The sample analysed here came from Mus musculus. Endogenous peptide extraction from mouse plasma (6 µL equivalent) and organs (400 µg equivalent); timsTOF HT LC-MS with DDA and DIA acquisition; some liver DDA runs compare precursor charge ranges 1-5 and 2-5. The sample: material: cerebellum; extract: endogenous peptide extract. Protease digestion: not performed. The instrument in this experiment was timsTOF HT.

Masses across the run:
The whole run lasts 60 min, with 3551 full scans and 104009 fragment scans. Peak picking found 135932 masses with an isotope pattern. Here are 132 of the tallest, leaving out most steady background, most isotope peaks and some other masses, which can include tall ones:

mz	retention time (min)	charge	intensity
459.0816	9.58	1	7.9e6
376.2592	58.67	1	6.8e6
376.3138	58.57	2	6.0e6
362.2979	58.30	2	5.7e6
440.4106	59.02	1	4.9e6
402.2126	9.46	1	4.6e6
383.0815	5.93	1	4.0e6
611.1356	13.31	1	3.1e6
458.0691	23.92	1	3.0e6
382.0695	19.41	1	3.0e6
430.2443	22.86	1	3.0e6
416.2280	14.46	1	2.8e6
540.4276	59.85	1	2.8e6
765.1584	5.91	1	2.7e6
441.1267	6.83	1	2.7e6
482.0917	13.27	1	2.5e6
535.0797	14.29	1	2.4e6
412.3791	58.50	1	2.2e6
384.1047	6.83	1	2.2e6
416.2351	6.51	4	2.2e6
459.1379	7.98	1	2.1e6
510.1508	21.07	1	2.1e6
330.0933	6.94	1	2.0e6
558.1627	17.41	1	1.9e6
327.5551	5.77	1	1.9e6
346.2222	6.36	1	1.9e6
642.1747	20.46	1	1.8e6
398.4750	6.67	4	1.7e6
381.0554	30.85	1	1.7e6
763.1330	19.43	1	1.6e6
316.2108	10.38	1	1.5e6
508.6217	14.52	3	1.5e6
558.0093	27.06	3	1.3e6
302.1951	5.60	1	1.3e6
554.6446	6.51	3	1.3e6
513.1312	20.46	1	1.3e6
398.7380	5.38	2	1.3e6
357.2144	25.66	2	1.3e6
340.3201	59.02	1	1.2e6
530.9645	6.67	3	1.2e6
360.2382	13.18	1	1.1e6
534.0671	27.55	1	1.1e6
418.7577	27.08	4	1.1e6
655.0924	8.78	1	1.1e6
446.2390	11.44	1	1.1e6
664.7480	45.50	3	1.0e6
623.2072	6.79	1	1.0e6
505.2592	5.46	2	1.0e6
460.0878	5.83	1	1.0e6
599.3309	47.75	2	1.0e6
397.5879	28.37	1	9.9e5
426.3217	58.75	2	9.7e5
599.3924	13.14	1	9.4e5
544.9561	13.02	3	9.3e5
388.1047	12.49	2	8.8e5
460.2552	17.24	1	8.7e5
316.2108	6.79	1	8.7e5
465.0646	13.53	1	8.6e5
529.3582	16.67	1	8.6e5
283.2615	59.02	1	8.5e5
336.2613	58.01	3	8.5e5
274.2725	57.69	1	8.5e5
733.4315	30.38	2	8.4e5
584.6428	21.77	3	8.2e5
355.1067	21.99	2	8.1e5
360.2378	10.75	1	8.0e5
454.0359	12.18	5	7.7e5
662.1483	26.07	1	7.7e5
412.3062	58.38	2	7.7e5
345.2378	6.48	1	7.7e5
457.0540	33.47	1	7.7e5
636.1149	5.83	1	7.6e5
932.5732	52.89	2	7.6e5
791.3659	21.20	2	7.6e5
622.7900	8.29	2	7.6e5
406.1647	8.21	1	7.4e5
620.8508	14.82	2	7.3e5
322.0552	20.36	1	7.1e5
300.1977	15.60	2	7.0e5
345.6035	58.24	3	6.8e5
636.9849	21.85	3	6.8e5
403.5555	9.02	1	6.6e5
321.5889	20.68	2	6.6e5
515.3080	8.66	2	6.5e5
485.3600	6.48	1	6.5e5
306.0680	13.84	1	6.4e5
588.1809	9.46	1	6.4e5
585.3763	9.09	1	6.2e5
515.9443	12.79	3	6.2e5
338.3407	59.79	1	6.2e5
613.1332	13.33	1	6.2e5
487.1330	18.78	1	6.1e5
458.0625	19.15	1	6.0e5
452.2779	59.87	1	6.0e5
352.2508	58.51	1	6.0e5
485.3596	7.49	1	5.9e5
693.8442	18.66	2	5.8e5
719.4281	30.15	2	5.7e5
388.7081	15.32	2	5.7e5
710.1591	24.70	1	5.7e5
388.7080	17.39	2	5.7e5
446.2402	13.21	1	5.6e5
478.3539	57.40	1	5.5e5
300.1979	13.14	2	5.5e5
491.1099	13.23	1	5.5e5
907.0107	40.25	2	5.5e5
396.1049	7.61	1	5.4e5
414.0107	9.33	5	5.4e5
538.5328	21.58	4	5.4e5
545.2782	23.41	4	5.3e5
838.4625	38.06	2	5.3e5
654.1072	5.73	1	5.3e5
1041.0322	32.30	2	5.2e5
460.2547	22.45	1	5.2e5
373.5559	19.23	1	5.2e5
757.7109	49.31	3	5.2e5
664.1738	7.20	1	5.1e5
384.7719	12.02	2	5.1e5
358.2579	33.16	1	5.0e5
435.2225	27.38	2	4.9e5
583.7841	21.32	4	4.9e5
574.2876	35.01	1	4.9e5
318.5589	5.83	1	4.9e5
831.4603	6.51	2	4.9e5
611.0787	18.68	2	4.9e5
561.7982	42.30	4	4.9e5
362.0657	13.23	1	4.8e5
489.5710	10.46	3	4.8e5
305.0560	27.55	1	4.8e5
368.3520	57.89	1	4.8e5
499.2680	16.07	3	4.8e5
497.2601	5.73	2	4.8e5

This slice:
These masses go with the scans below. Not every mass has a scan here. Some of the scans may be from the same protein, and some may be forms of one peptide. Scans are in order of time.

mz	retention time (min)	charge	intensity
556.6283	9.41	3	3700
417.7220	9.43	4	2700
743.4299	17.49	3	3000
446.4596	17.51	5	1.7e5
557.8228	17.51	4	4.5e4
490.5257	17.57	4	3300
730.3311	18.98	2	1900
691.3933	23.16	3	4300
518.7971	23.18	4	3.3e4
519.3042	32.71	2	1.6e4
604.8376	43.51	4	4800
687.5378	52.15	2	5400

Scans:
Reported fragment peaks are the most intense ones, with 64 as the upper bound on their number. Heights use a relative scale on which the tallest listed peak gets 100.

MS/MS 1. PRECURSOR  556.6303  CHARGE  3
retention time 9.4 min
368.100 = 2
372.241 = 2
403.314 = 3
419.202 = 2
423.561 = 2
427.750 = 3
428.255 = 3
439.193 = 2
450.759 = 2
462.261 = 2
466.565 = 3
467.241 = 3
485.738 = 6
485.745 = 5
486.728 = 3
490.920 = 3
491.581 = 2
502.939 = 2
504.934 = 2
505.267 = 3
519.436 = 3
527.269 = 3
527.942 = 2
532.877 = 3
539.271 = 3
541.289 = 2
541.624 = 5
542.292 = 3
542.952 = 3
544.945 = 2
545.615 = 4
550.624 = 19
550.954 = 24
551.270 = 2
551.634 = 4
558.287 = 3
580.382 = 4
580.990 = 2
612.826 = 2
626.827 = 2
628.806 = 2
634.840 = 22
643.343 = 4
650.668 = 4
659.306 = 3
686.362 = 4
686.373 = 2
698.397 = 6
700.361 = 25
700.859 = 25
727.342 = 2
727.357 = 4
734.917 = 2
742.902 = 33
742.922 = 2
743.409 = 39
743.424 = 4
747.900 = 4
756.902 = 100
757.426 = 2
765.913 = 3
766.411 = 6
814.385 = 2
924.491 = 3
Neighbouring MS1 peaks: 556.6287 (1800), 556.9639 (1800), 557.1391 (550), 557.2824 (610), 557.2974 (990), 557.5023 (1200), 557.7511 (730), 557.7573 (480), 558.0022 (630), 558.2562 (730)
Likeliest peptide: AKGRVADRSPTEMLH (confidence 90%)
Fragment matches:
368.100 = 2 [none]
372.241 = 2 [none]
403.314 = 3 [none]
419.202 = 2 [none]
423.561 = 2 [none]
427.750 = 3 [b8^2]
428.255 = 3 [b8^2+i]
439.193 = 2 [none]
450.759 = 2 [none]
462.261 = 2 [b9-18^2]
466.565 = 3 [none]
467.241 = 3 [none]
485.738 = 6 [none]
485.745 = 5 [y8^2]
486.728 = 3 [none]
490.920 = 3 [none]
491.581 = 2 [none]
502.939 = 2 [none]
504.934 = 2 [none]
505.267 = 3 [none]
519.436 = 3 [none]
527.269 = 3 [none]
527.942 = 2 [none]
532.877 = 3 [none]
539.271 = 3 [none]
541.289 = 2 [none]
541.624 = 5 [none]
542.292 = 3 [none]
542.952 = 3 [none]
544.945 = 2 [none]
545.615 = 4 [none]
550.624 = 19 [parent-18^3]
550.954 = 24 [parent-17^3]
551.270 = 2 [none]
551.634 = 4 [none]
558.287 = 3 [none]
580.382 = 4 [none]
580.990 = 2 [none]
612.826 = 2 [none]
626.827 = 2 [none]
628.806 = 2 [none]
634.840 = 22 [b12^2]
643.343 = 4 [none]
650.668 = 4 [none]
659.306 = 3 [none]
686.362 = 4 [none]
686.373 = 2 [none]
698.397 = 6 [b7]
700.361 = 25 [b13^2]
700.859 = 25 [b13^2+i]
727.342 = 2 [y6]
727.357 = 4 [none]
734.917 = 2 [none]
742.902 = 33 [none]
742.922 = 2 [none]
743.409 = 39 [none]
743.424 = 4 [none]
747.900 = 4 [b14-18^2]
756.902 = 100 [b14^2]
757.426 = 2 [none]
765.913 = 3 [none]
766.411 = 6 [none]
814.385 = 2 [y7]
924.491 = 3 [b9-17]

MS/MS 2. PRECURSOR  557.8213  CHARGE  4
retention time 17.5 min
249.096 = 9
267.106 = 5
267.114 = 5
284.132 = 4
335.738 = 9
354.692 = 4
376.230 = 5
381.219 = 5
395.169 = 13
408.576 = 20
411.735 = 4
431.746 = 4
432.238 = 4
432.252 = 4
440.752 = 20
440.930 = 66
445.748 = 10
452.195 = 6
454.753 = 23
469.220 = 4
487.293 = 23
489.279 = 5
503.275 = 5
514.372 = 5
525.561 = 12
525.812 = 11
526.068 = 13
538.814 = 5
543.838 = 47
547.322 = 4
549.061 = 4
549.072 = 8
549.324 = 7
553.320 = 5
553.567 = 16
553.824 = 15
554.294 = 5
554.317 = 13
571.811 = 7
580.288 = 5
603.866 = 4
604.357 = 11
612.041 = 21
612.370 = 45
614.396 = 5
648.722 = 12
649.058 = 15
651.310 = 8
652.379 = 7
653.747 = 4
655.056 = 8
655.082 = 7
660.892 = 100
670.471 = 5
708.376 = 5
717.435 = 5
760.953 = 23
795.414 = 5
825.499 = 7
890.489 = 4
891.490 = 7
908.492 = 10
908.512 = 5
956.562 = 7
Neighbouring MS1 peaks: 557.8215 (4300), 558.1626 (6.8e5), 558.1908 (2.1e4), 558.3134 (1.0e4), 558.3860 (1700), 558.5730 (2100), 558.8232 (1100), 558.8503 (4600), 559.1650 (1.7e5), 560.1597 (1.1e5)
Likeliest peptide: [Acetyl]-SHQGKKSIPHITSDRLLIR (confidence 99%)
Fragment matches:
249.096 = 9 [b2-18]
267.106 = 5 [b2]
267.114 = 5 [none]
284.132 = 4 [none]
335.738 = 9 [y5^2]
354.692 = 4 [b6^2]
376.230 = 5 [none]
381.219 = 5 [none]
395.169 = 13 [b3]
408.576 = 20 [y10^3]
411.735 = 4 [none]
431.746 = 4 [none]
432.238 = 4 [none]
432.252 = 4 [none]
440.752 = 20 [none]
440.930 = 66 [y11^3]
445.748 = 10 [b8-18^2]
452.195 = 6 [b4]
454.753 = 23 [b8^2]
469.220 = 4 [none]
487.293 = 23 [y8^2]
489.279 = 5 [none]
503.275 = 5 [b9^2]
514.372 = 5 [y4]
525.561 = 12 [y18^4]
525.812 = 11 [y18^4+i]
526.068 = 13 [none]
538.814 = 5 [none]
543.838 = 47 [y9^2]
547.322 = 4 [none]
549.061 = 4 [none]
549.072 = 8 [none]
549.324 = 7 [none]
553.320 = 5 [parent-18^4]
553.567 = 16 [parent-17^4]
553.824 = 15 [none]
554.294 = 5 [none]
554.317 = 13 [none]
571.811 = 7 [b10^2]
580.288 = 5 [b5]
603.866 = 4 [none]
604.357 = 11 [none]
612.041 = 21 [y16^3]
612.370 = 45 [y10^2]
614.396 = 5 [none]
648.722 = 12 [none]
649.058 = 15 [none]
651.310 = 8 [int(PHITSD)]
652.379 = 7 [y11-17^2]
653.747 = 4 [none]
655.056 = 8 [none]
655.082 = 7 [none]
660.892 = 100 [y11^2]
670.471 = 5 [y5]
708.376 = 5 [b6]
717.435 = 5 [y12^2]
760.953 = 23 [y13^2]
795.414 = 5 [b7]
825.499 = 7 [none]
890.489 = 4 [b8-18]
891.490 = 7 [none]
908.492 = 10 [b8]
908.512 = 5 [none]
956.562 = 7 [y8-17]

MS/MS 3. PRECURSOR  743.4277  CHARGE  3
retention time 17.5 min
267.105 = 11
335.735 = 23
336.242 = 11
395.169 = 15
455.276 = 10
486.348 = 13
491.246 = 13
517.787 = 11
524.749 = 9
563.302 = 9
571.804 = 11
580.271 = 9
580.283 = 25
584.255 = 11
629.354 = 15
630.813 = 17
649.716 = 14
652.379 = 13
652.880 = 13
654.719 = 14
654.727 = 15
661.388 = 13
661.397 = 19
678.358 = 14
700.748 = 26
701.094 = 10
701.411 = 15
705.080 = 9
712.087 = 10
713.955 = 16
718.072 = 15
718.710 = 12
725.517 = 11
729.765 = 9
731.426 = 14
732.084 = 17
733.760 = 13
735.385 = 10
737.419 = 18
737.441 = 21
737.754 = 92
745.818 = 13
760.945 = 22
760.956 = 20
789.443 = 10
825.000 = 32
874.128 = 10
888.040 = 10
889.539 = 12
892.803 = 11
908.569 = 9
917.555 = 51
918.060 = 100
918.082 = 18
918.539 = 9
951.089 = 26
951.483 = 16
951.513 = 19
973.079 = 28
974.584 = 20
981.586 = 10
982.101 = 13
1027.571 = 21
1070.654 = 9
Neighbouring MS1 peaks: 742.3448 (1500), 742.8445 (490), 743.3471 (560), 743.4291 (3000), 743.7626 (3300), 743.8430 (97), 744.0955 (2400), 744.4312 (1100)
Same neutral mass as scan 2, at another charge and at about the same time. Recurring here: scan 2's b2, b3, b5, b10^2, y5^2 and y13^2.
Likeliest peptide: [Acetyl]-SHQGKKSIPHITSDRLLIR (confidence 90%)
Fragment matches:
267.105 = 11 [b2]
335.735 = 23 [y5^2]
336.242 = 11 [none]
395.169 = 15 [b3]
455.276 = 10 [none]
486.348 = 13 [none]
491.246 = 13 [none]
517.787 = 11 [none]
524.749 = 9 [none]
563.302 = 9 [b10-17^2]
571.804 = 11 [b10^2]
580.271 = 9 [none]
580.283 = 25 [b5]
584.255 = 11 [none]
629.354 = 15 [none]
630.813 = 17 [none]
649.716 = 14 [none]
652.379 = 13 [y11-17^2]
652.880 = 13 [y11-17^2+i]
654.719 = 14 [none]
654.727 = 15 [y17^3]
661.388 = 13 [none]
661.397 = 19 [none]
678.358 = 14 [none]
700.748 = 26 [none]
701.094 = 10 [none]
701.411 = 15 [none]
705.080 = 9 [none]
712.087 = 10 [none]
713.955 = 16 [none]
718.072 = 15 [none]
718.710 = 12 [none]
725.517 = 11 [none]
729.765 = 9 [none]
731.426 = 14 [none]
732.084 = 17 [none]
733.760 = 13 [none]
735.385 = 10 [none]
737.419 = 18 [parent-18^3]
737.441 = 21 [none]
737.754 = 92 [parent-17^3]
745.818 = 13 [none]
760.945 = 22 [y13^2]
760.956 = 20 [none]
789.443 = 10 [none]
825.000 = 32 [y14^2]
874.128 = 10 [none]
888.040 = 10 [none]
889.539 = 12 [none]
892.803 = 11 [none]
908.569 = 9 [none]
917.555 = 51 [y16^2]
918.060 = 100 [y16^2+i]
918.082 = 18 [none]
918.539 = 9 [none]
951.089 = 26 [none]
951.483 = 16 [none]
951.513 = 19 [none]
973.079 = 28 [y17-17^2]
974.584 = 20 [none]
981.586 = 10 [y17^2]
982.101 = 13 [none]
1027.571 = 21 [b18^2]
1070.654 = 9 [none]

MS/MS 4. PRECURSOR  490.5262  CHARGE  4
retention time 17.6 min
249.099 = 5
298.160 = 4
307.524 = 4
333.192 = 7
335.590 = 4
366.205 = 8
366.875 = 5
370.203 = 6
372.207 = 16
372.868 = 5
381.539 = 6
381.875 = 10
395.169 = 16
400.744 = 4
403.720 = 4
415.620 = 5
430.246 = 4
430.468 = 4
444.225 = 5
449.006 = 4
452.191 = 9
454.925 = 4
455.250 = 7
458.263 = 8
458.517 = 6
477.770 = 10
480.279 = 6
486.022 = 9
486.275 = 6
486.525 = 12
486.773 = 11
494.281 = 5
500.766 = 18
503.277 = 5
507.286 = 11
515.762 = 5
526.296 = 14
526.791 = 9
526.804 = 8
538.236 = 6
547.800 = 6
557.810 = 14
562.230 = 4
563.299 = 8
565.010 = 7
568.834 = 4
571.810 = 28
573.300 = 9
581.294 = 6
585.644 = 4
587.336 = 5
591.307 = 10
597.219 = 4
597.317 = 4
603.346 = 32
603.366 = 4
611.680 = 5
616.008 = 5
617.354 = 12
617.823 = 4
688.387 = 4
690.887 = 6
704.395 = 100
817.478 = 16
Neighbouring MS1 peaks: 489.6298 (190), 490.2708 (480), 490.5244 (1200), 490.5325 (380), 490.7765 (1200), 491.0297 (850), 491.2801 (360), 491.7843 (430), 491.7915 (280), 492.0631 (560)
Relative to scan 2, this peptide measures about 269.18 Da lighter. Shared peaks include scan 2's b3, b4, b9^2 and b10^2. Shifted by that mass, divided by the ion's charge: scan 2's y10^2 to 477.77 (y8^2 here), y11^2 to 526.30 (y9^2 here), y18^4 to 458.26 (y16^4 here).
Likeliest peptide: [Acetyl]-SHQGKKSIPHITSDRLL (confidence 90%)
Fragment matches:
249.099 = 5 [b2-18]
298.160 = 4 [none]
307.524 = 4 [none]
333.192 = 7 [none]
335.590 = 4 [none]
366.205 = 8 [none]
366.875 = 5 [none]
370.203 = 6 [none]
372.207 = 16 [none]
372.868 = 5 [none]
381.539 = 6 [b10^3]
381.875 = 10 [none]
395.169 = 16 [b3]
400.744 = 4 [none]
403.720 = 4 [none]
415.620 = 5 [none]
430.246 = 4 [none]
430.468 = 4 [none]
444.225 = 5 [none]
449.006 = 4 [none]
452.191 = 9 [b4]
454.925 = 4 [none]
455.250 = 7 [none]
458.263 = 8 [y16^4]
458.517 = 6 [y16^4+i]
477.770 = 10 [y8^2]
480.279 = 6 [none]
486.022 = 9 [parent-18^4]
486.275 = 6 [parent-17^4]
486.525 = 12 [parent-17^4+i]
486.773 = 11 [parent-17^4+2i]
494.281 = 5 [b9-18^2]
500.766 = 18 [none]
503.277 = 5 [b9^2]
507.286 = 11 [none]
515.762 = 5 [none]
526.296 = 14 [y9^2]
526.791 = 9 [none]
526.804 = 8 [none]
538.236 = 6 [none]
547.800 = 6 [none]
557.810 = 14 [none]
562.230 = 4 [none]
563.299 = 8 [b10-17^2]
565.010 = 7 [none]
568.834 = 4 [none]
571.810 = 28 [b10^2]
573.300 = 9 [none]
581.294 = 6 [none]
585.644 = 4 [none]
587.336 = 5 [none]
591.307 = 10 [none]
597.219 = 4 [none]
597.317 = 4 [none]
603.346 = 32 [y5]
603.366 = 4 [none]
611.680 = 5 [none]
616.008 = 5 [none]
617.354 = 12 [y11-18^2]
617.823 = 4 [none]
688.387 = 4 [none]
690.887 = 6 [none]
704.395 = 100 [y6]
817.478 = 16 [y7]

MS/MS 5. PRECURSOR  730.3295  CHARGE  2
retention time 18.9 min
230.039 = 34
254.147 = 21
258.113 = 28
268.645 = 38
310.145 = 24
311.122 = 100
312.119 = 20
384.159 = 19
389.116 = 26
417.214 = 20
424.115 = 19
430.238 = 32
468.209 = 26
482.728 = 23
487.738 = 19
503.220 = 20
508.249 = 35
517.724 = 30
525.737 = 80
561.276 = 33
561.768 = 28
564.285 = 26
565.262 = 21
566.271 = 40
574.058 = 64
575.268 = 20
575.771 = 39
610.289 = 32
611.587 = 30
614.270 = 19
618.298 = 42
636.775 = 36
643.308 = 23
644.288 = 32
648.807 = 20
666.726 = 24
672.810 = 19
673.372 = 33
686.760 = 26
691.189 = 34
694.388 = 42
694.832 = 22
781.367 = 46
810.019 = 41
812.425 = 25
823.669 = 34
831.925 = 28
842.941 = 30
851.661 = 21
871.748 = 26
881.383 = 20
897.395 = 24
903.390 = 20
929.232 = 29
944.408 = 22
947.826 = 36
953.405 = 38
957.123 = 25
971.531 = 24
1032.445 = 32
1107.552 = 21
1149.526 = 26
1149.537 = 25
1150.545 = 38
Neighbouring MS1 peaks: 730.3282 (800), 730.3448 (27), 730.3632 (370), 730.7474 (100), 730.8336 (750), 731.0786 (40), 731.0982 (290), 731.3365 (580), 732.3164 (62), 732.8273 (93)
Likeliest peptide: SVSRGMYDGPVYE (confidence 99%)
Fragment matches:
230.039 = 34 [none]
254.147 = 21 [int(GPV)]
258.113 = 28 [none]
268.645 = 38 [none]
310.145 = 24 [none]
311.122 = 100 [y2]
312.119 = 20 [none]
384.159 = 19 [none]
389.116 = 26 [none]
417.214 = 20 [int(GPVY)]
424.115 = 19 [none]
430.238 = 32 [b4]
468.209 = 26 [b9-18^2]
482.728 = 23 [none]
487.738 = 19 [none]
503.220 = 20 [none]
508.249 = 35 [none]
517.724 = 30 [none]
525.737 = 80 [b10^2]
561.276 = 33 [none]
561.768 = 28 [none]
564.285 = 26 [none]
565.262 = 21 [none]
566.271 = 40 [b11-18^2]
574.058 = 64 [none]
575.268 = 20 [b11^2]
575.771 = 39 [none]
610.289 = 32 [none]
611.587 = 30 [none]
614.270 = 19 [none]
618.298 = 42 [b6]
636.775 = 36 [none]
643.308 = 23 [none]
644.288 = 32 [none]
648.807 = 20 [none]
666.726 = 24 [none]
672.810 = 19 [none]
673.372 = 33 [none]
686.760 = 26 [none]
691.189 = 34 [none]
694.388 = 42 [none]
694.832 = 22 [none]
781.367 = 46 [b7]
810.019 = 41 [none]
812.425 = 25 [none]
823.669 = 34 [none]
831.925 = 28 [none]
842.941 = 30 [none]
851.661 = 21 [none]
871.748 = 26 [none]
881.383 = 20 [none]
897.395 = 24 [none]
903.390 = 20 [none]
929.232 = 29 [none]
944.408 = 22 [none]
947.826 = 36 [none]
953.405 = 38 [b9]
957.123 = 25 [none]
971.531 = 24 [none]
1032.445 = 32 [b10-18]
1107.552 = 21 [none]
1149.526 = 26 [none]
1149.537 = 25 [b11]
1150.545 = 38 [none]

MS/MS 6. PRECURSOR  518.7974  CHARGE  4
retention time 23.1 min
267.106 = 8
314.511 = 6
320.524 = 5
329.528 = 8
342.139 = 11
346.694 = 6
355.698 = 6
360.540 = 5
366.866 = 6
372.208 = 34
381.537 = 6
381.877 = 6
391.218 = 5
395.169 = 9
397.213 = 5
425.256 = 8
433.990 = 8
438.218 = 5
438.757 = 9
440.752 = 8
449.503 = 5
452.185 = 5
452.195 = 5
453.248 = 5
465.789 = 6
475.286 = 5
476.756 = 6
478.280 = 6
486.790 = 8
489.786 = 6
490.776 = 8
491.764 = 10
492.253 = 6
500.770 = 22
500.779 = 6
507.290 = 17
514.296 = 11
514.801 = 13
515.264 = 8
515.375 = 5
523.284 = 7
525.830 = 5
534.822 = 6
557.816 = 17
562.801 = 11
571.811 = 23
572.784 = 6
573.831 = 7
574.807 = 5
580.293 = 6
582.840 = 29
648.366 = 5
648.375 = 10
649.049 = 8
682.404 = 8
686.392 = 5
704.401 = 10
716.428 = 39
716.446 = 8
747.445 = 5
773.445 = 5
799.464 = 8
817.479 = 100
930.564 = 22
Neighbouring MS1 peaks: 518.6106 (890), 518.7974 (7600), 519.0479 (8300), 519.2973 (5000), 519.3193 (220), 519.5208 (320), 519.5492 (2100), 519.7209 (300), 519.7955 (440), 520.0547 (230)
Against scan 4, the neutral mass is about 113.08 Da heavier. The peaks in common include scan 4's b3, b4, b10^2 and b10^3. Shifted by that mass, divided by the ion's charge: that scan's y5 to 716.43 (y6 here), y6 to 817.48 (y7 here), y7 to 930.56 (y8 here), y9^2 to 582.84 (y10^2 here).
Likeliest peptide: [Acetyl]-SHQGKKSIPHITSDRLLI (confidence 99%)
Fragment matches:
267.106 = 8 [b2]
314.511 = 6 [none]
320.524 = 5 [none]
329.528 = 8 [none]
342.139 = 11 [none]
346.694 = 6 [none]
355.698 = 6 [none]
360.540 = 5 [none]
366.866 = 6 [none]
372.208 = 34 [none]
381.537 = 6 [b10^3]
381.877 = 6 [none]
391.218 = 5 [none]
395.169 = 9 [b3]
397.213 = 5 [none]
425.256 = 8 [none]
433.990 = 8 [none]
438.218 = 5 [none]
438.757 = 9 [none]
440.752 = 8 [none]
449.503 = 5 [none]
452.185 = 5 [b4]
452.195 = 5 [none]
453.248 = 5 [none]
465.789 = 6 [y8^2]
475.286 = 5 [none]
476.756 = 6 [none]
478.280 = 6 [none]
486.790 = 8 [none]
489.786 = 6 [none]
490.776 = 8 [none]
491.764 = 10 [none]
492.253 = 6 [none]
500.770 = 22 [none]
500.779 = 6 [none]
507.290 = 17 [none]
514.296 = 11 [parent-18^4]
514.801 = 13 [none]
515.264 = 8 [none]
515.375 = 5 [none]
523.284 = 7 [none]
525.830 = 5 [none]
534.822 = 6 [none]
557.816 = 17 [none]
562.801 = 11 [b10-18^2]
571.811 = 23 [b10^2]
572.784 = 6 [none]
573.831 = 7 [y10-18^2]
574.807 = 5 [none]
580.293 = 6 [b5]
582.840 = 29 [y10^2]
648.366 = 5 [none]
648.375 = 10 [y17^3]
649.049 = 8 [none]
682.404 = 8 [none]
686.392 = 5 [none]
704.401 = 10 [none]
716.428 = 39 [y6]
716.446 = 8 [none]
747.445 = 5 [none]
773.445 = 5 [none]
799.464 = 8 [y7-18]
817.479 = 100 [y7]
930.564 = 22 [y8]

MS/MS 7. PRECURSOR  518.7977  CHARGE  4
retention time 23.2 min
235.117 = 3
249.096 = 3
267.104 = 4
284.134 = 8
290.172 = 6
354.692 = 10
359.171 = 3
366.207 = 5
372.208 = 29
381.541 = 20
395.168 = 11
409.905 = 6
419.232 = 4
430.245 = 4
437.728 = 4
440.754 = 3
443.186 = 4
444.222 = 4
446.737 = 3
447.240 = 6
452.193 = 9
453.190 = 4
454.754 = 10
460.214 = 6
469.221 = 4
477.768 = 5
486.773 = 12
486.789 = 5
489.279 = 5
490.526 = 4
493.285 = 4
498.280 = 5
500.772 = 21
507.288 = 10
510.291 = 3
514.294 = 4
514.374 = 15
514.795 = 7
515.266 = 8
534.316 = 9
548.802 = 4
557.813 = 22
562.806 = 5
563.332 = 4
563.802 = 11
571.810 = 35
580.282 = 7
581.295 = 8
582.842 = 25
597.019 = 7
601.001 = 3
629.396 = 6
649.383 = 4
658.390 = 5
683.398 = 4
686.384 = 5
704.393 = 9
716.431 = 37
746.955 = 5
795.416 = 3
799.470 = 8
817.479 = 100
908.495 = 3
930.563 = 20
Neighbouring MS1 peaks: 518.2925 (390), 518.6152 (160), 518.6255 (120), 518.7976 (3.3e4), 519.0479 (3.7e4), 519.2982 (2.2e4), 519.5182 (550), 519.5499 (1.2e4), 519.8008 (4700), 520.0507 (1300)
Same precursor as scan 6 and at about the same time. Recurring here: that scan's b4, b5, b10^2, b10^3, y6, y7, y8 and y10^2.
Likeliest peptide: [Acetyl]-SHQGKKSIPHITSDRLLI (confidence 99%)
Fragment matches:
235.117 = 3 [none]
249.096 = 3 [b2-18]
267.104 = 4 [b2]
284.134 = 8 [none]
290.172 = 6 [none]
354.692 = 10 [b6^2]
359.171 = 3 [int(SDR)]
366.207 = 5 [none]
372.208 = 29 [none]
381.541 = 20 [b10^3]
395.168 = 11 [b3]
409.905 = 6 [none]
419.232 = 4 [b11^3]
430.245 = 4 [none]
437.728 = 4 [none]
440.754 = 3 [none]
443.186 = 4 [none]
444.222 = 4 [none]
446.737 = 3 [none]
447.240 = 6 [none]
452.193 = 9 [b4]
453.190 = 4 [none]
454.754 = 10 [b8^2]
460.214 = 6 [int(TSDR)]
469.221 = 4 [none]
477.768 = 5 [none]
486.773 = 12 [none]
486.789 = 5 [none]
489.279 = 5 [none]
490.526 = 4 [none]
493.285 = 4 [none]
498.280 = 5 [none]
500.772 = 21 [none]
507.288 = 10 [none]
510.291 = 3 [none]
514.294 = 4 [parent-18^4]
514.374 = 15 [y4]
514.795 = 7 [none]
515.266 = 8 [none]
534.316 = 9 [y9^2]
548.802 = 4 [none]
557.813 = 22 [none]
562.806 = 5 [b10-18^2]
563.332 = 4 [none]
563.802 = 11 [none]
571.810 = 35 [b10^2]
580.282 = 7 [b5]
581.295 = 8 [none]
582.842 = 25 [y10^2]
597.019 = 7 [none]
601.001 = 3 [none]
629.396 = 6 [y5]
649.383 = 4 [none]
658.390 = 5 [none]
683.398 = 4 [none]
686.384 = 5 [none]
704.393 = 9 [none]
716.431 = 37 [y6]
746.955 = 5 [y13^2]
795.416 = 3 [b7]
799.470 = 8 [y7-18]
817.479 = 100 [y7]
908.495 = 3 [b8]
930.563 = 20 [y8]

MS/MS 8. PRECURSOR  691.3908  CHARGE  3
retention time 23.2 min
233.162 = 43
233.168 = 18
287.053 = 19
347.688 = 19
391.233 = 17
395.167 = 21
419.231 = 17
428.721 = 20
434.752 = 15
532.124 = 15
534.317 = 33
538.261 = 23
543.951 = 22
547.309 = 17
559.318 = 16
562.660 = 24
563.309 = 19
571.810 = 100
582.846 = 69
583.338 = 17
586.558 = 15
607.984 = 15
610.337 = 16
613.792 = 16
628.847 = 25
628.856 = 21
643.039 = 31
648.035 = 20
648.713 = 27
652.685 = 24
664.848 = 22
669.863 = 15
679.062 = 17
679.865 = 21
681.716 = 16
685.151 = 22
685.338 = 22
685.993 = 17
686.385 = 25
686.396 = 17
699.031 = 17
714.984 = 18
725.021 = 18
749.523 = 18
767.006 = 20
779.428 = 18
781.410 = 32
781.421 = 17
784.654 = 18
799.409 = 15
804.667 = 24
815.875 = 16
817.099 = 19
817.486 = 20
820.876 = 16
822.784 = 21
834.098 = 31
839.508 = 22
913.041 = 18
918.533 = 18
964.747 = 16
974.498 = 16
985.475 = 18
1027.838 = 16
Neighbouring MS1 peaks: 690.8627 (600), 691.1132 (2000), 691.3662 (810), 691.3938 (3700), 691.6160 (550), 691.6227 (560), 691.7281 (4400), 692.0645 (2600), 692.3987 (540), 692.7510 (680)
The same neutral mass as scan 6, at another charge and at about the same time. The peaks in common include scan 6's b3, b10^2, y7 and y10^2.
Likeliest peptide: [Acetyl]-SHQGKKSIPHITSDRLLI (confidence 90%)
Fragment matches:
233.162 = 43 [none]
233.168 = 18 [none]
287.053 = 19 [none]
347.688 = 19 [none]
391.233 = 17 [none]
395.167 = 21 [b3]
419.231 = 17 [none]
428.721 = 20 [none]
434.752 = 15 [none]
532.124 = 15 [none]
534.317 = 33 [y9^2]
538.261 = 23 [none]
543.951 = 22 [none]
547.309 = 17 [none]
559.318 = 16 [none]
562.660 = 24 [none]
563.309 = 19 [none]
571.810 = 100 [b10^2]
582.846 = 69 [y10^2]
583.338 = 17 [none]
586.558 = 15 [none]
607.984 = 15 [none]
610.337 = 16 [none]
613.792 = 16 [none]
628.847 = 25 [none]
628.856 = 21 [none]
643.039 = 31 [none]
648.035 = 20 [none]
648.713 = 27 [none]
652.685 = 24 [none]
664.848 = 22 [none]
669.863 = 15 [b12-18^2]
679.062 = 17 [none]
679.865 = 21 [none]
681.716 = 16 [none]
685.151 = 22 [none]
685.338 = 22 [none]
685.993 = 17 [none]
686.385 = 25 [none]
686.396 = 17 [none]
699.031 = 17 [none]
714.984 = 18 [none]
725.021 = 18 [none]
749.523 = 18 [none]
767.006 = 20 [none]
779.428 = 18 [none]
781.410 = 32 [none]
781.421 = 17 [none]
784.654 = 18 [none]
799.409 = 15 [none]
804.667 = 24 [none]
815.875 = 16 [none]
817.099 = 19 [none]
817.486 = 20 [y7]
820.876 = 16 [none]
822.784 = 21 [none]
834.098 = 31 [none]
839.508 = 22 [y15^2]
913.041 = 18 [none]
918.533 = 18 [none]
964.747 = 16 [none]
974.498 = 16 [none]
985.475 = 18 [none]
1027.838 = 16 [none]

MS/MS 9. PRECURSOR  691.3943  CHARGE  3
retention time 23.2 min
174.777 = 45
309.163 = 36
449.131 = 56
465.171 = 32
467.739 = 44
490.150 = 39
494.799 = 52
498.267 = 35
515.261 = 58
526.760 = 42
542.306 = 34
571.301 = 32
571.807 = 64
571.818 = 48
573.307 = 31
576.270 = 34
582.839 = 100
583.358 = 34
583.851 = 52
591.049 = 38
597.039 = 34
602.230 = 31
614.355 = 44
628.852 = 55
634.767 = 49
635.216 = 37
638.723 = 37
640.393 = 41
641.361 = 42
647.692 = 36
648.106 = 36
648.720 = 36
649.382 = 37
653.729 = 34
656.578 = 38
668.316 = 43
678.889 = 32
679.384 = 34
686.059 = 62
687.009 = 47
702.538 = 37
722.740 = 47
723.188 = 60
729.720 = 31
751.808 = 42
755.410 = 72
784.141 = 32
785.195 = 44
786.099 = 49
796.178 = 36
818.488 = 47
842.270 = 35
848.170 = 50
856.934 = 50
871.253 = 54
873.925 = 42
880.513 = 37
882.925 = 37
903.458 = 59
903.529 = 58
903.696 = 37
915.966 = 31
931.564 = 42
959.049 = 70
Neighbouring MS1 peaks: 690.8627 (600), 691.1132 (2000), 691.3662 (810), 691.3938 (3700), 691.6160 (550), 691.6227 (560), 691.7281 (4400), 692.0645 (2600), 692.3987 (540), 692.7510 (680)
Likeliest peptide: [Acetyl]-SHQGKKSIPHITSDRLLI (confidence 60%) or anything else (confidence 40%)
Fragment matches:
174.777 = 45 [none]
309.163 = 36 [none]
449.131 = 56 [none]
465.171 = 32 [none]
467.739 = 44 [none]
490.150 = 39 [none]
494.799 = 52 [none]
498.267 = 35 [none]
515.261 = 58 [none]
526.760 = 42 [none]
542.306 = 34 [none]
571.301 = 32 [none]
571.807 = 64 [b10^2]
571.818 = 48 [none]
573.307 = 31 [none]
576.270 = 34 [none]
582.839 = 100 [y10^2]
583.358 = 34 [none]
583.851 = 52 [none]
591.049 = 38 [none]
597.039 = 34 [none]
602.230 = 31 [none]
614.355 = 44 [none]
628.852 = 55 [none]
634.767 = 49 [none]
635.216 = 37 [none]
638.723 = 37 [none]
640.393 = 41 [none]
641.361 = 42 [none]
647.692 = 36 [none]
648.106 = 36 [none]
648.720 = 36 [none]
649.382 = 37 [none]
653.729 = 34 [none]
656.578 = 38 [none]
668.316 = 43 [none]
678.889 = 32 [none]
679.384 = 34 [none]
686.059 = 62 [none]
687.009 = 47 [none]
702.538 = 37 [none]
722.740 = 47 [none]
723.188 = 60 [none]
729.720 = 31 [none]
751.808 = 42 [none]
755.410 = 72 [none]
784.141 = 32 [none]
785.195 = 44 [none]
786.099 = 49 [none]
796.178 = 36 [none]
818.488 = 47 [none]
842.270 = 35 [none]
848.170 = 50 [none]
856.934 = 50 [none]
871.253 = 54 [none]
873.925 = 42 [none]
880.513 = 37 [none]
882.925 = 37 [none]
903.458 = 59 [none]
903.529 = 58 [y16^2]
903.696 = 37 [none]
915.966 = 31 [none]
931.564 = 42 [none]
959.049 = 70 [none]

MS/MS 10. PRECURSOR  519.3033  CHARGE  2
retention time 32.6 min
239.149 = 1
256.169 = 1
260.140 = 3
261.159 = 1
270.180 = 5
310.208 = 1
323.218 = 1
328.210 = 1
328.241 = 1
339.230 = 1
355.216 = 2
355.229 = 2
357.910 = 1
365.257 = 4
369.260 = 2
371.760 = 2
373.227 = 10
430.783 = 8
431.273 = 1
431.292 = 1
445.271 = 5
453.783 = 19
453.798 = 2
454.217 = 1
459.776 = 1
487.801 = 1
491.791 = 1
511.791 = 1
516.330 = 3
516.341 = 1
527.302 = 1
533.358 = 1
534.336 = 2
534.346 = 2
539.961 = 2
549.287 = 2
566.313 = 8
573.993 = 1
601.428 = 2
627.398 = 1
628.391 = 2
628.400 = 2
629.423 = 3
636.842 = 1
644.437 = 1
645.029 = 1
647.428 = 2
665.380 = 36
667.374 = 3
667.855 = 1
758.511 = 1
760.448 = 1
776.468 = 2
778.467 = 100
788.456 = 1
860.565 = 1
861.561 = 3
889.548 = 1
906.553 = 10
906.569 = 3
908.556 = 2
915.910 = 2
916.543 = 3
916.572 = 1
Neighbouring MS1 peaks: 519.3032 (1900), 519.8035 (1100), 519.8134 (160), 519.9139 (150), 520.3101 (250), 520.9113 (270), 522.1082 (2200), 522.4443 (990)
Likeliest peptide: MKLVRFLM (confidence 99%)
Fragment matches:
239.149 = 1 [none]
256.169 = 1 [none]
260.140 = 3 [b2]
261.159 = 1 [int(FL)]
270.180 = 5 [none]
310.208 = 1 [none]
323.218 = 1 [none]
328.210 = 1 [none]
328.241 = 1 [none]
339.230 = 1 [none]
355.216 = 2 [b3-18]
355.229 = 2 [none]
357.910 = 1 [none]
365.257 = 4 [none]
369.260 = 2 [int(LVR)]
371.760 = 2 [none]
373.227 = 10 [b3]
430.783 = 8 [none]
431.273 = 1 [none]
431.292 = 1 [none]
445.271 = 5 [y7-17^2]
453.783 = 19 [y7^2]
453.798 = 2 [none]
454.217 = 1 [none]
459.776 = 1 [none]
487.801 = 1 [none]
491.791 = 1 [none]
511.791 = 1 [none]
516.330 = 3 [int(LVRF)]
516.341 = 1 [none]
527.302 = 1 [none]
533.358 = 1 [none]
534.336 = 2 [none]
534.346 = 2 [none]
539.961 = 2 [none]
549.287 = 2 [y4-17]
566.313 = 8 [y4]
573.993 = 1 [none]
601.428 = 2 [none]
627.398 = 1 [none]
628.391 = 2 [none]
628.400 = 2 [b5]
629.423 = 3 [none]
636.842 = 1 [none]
644.437 = 1 [none]
645.029 = 1 [none]
647.428 = 2 [none]
665.380 = 36 [y5]
667.374 = 3 [none]
667.855 = 1 [none]
758.511 = 1 [none]
760.448 = 1 [none]
776.468 = 2 [none]
778.467 = 100 [y6]
788.456 = 1 [none]
860.565 = 1 [none]
861.561 = 3 [none]
889.548 = 1 [none]
906.553 = 10 [y7]
906.569 = 3 [none]
908.556 = 2 [none]
915.910 = 2 [none]
916.543 = 3 [none]
916.572 = 1 [none]

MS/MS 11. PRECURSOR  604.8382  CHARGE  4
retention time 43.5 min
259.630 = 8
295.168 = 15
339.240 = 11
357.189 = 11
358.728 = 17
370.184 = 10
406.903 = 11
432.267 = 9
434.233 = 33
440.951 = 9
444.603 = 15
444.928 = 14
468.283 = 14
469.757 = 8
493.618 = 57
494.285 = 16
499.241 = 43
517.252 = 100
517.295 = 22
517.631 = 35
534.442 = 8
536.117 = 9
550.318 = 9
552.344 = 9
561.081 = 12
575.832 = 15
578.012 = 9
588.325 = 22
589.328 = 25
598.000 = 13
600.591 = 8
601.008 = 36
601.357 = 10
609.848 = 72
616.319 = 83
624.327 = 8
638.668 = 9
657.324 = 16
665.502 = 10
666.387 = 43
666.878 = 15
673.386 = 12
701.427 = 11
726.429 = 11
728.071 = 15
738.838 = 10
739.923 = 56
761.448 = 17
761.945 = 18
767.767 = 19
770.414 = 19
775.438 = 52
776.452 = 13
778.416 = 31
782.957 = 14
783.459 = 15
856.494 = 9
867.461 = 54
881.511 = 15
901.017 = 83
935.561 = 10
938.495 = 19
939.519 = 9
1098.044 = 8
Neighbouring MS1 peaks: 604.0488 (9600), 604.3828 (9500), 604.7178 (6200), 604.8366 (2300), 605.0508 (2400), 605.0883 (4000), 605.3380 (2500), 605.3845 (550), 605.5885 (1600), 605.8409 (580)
Likeliest peptide: RSWSVPVIRHLFAPLKEYFA (confidence 90%)
Fragment matches:
259.630 = 8 [none]
295.168 = 15 [none]
339.240 = 11 [int(PLK)]
357.189 = 11 [b6^2]
358.728 = 17 [none]
370.184 = 10 [none]
406.903 = 11 [b10^3]
432.267 = 9 [none]
434.233 = 33 [y7^2]
440.951 = 9 [none]
444.603 = 15 [b11^3]
444.928 = 14 [none]
468.283 = 14 [int(PLKE)]
469.757 = 8 [y8^2]
493.618 = 57 [b12^3]
494.285 = 16 [none]
499.241 = 43 [b4-18]
517.252 = 100 [b4]
517.295 = 22 [b13^3]
517.631 = 35 [b13^3+i]
534.442 = 8 [none]
536.117 = 9 [none]
550.318 = 9 [none]
552.344 = 9 [none]
561.081 = 12 [none]
575.832 = 15 [none]
578.012 = 9 [none]
588.325 = 22 [a5]
589.328 = 25 [none]
598.000 = 13 [none]
600.591 = 8 [parent-17^4]
601.008 = 36 [y15^3]
601.357 = 10 [none]
609.848 = 72 [b10^2]
616.319 = 83 [b5]
624.327 = 8 [none]
638.668 = 9 [none]
657.324 = 16 [y5]
665.502 = 10 [none]
666.387 = 43 [b11^2]
666.878 = 15 [none]
673.386 = 12 [none]
701.427 = 11 [none]
726.429 = 11 [none]
728.071 = 15 [none]
738.838 = 10 [none]
739.923 = 56 [b12^2]
761.448 = 17 [none]
761.945 = 18 [none]
767.767 = 19 [none]
770.414 = 19 [y6]
775.438 = 52 [b13^2]
776.452 = 13 [none]
778.416 = 31 [int(PLKEYF)]
782.957 = 14 [none]
783.459 = 15 [none]
856.494 = 9 [none]
867.461 = 54 [y7]
881.511 = 15 [none]
901.017 = 83 [y15^2]
935.561 = 10 [b16-18^2]
938.495 = 19 [y8]
939.519 = 9 [none]
1098.044 = 8 [none]

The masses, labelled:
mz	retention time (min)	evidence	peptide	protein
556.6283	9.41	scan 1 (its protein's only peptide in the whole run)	AKGRVADRSPTEMLH	Tmem41b (rests on one peptide)
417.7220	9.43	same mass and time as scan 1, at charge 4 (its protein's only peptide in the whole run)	AKGRVADRSPTEMLH	Tmem41b (rests on one peptide)
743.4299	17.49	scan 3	[Acetyl]-SHQGKKSIPHITSDRLLIR	Crmp1
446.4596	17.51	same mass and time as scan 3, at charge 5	[Acetyl]-SHQGKKSIPHITSDRLLIR	Crmp1
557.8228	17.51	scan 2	[Acetyl]-SHQGKKSIPHITSDRLLIR	Crmp1
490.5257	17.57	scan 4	[Acetyl]-SHQGKKSIPHITSDRLL	Crmp1
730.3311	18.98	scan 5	SVSRGMYDGPVYE	Crmp1
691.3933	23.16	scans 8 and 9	[Acetyl]-SHQGKKSIPHITSDRLLI	Crmp1
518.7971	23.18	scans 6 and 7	[Acetyl]-SHQGKKSIPHITSDRLLI	Crmp1
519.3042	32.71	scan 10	MKLVRFLM	Snrpd1
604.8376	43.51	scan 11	RSWSVPVIRHLFAPLKEYFA	Dnmt3a
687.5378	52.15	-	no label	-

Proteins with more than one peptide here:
- Scans 2, 3, 4, 5, 6, 7 and 8: 4 peptides of Dihydropyrimidinase-related protein 1 (Crmp1, P97427). These scans cover residues 2-20 and 493-505 of its 572 residues. Scan 9 may belong here too.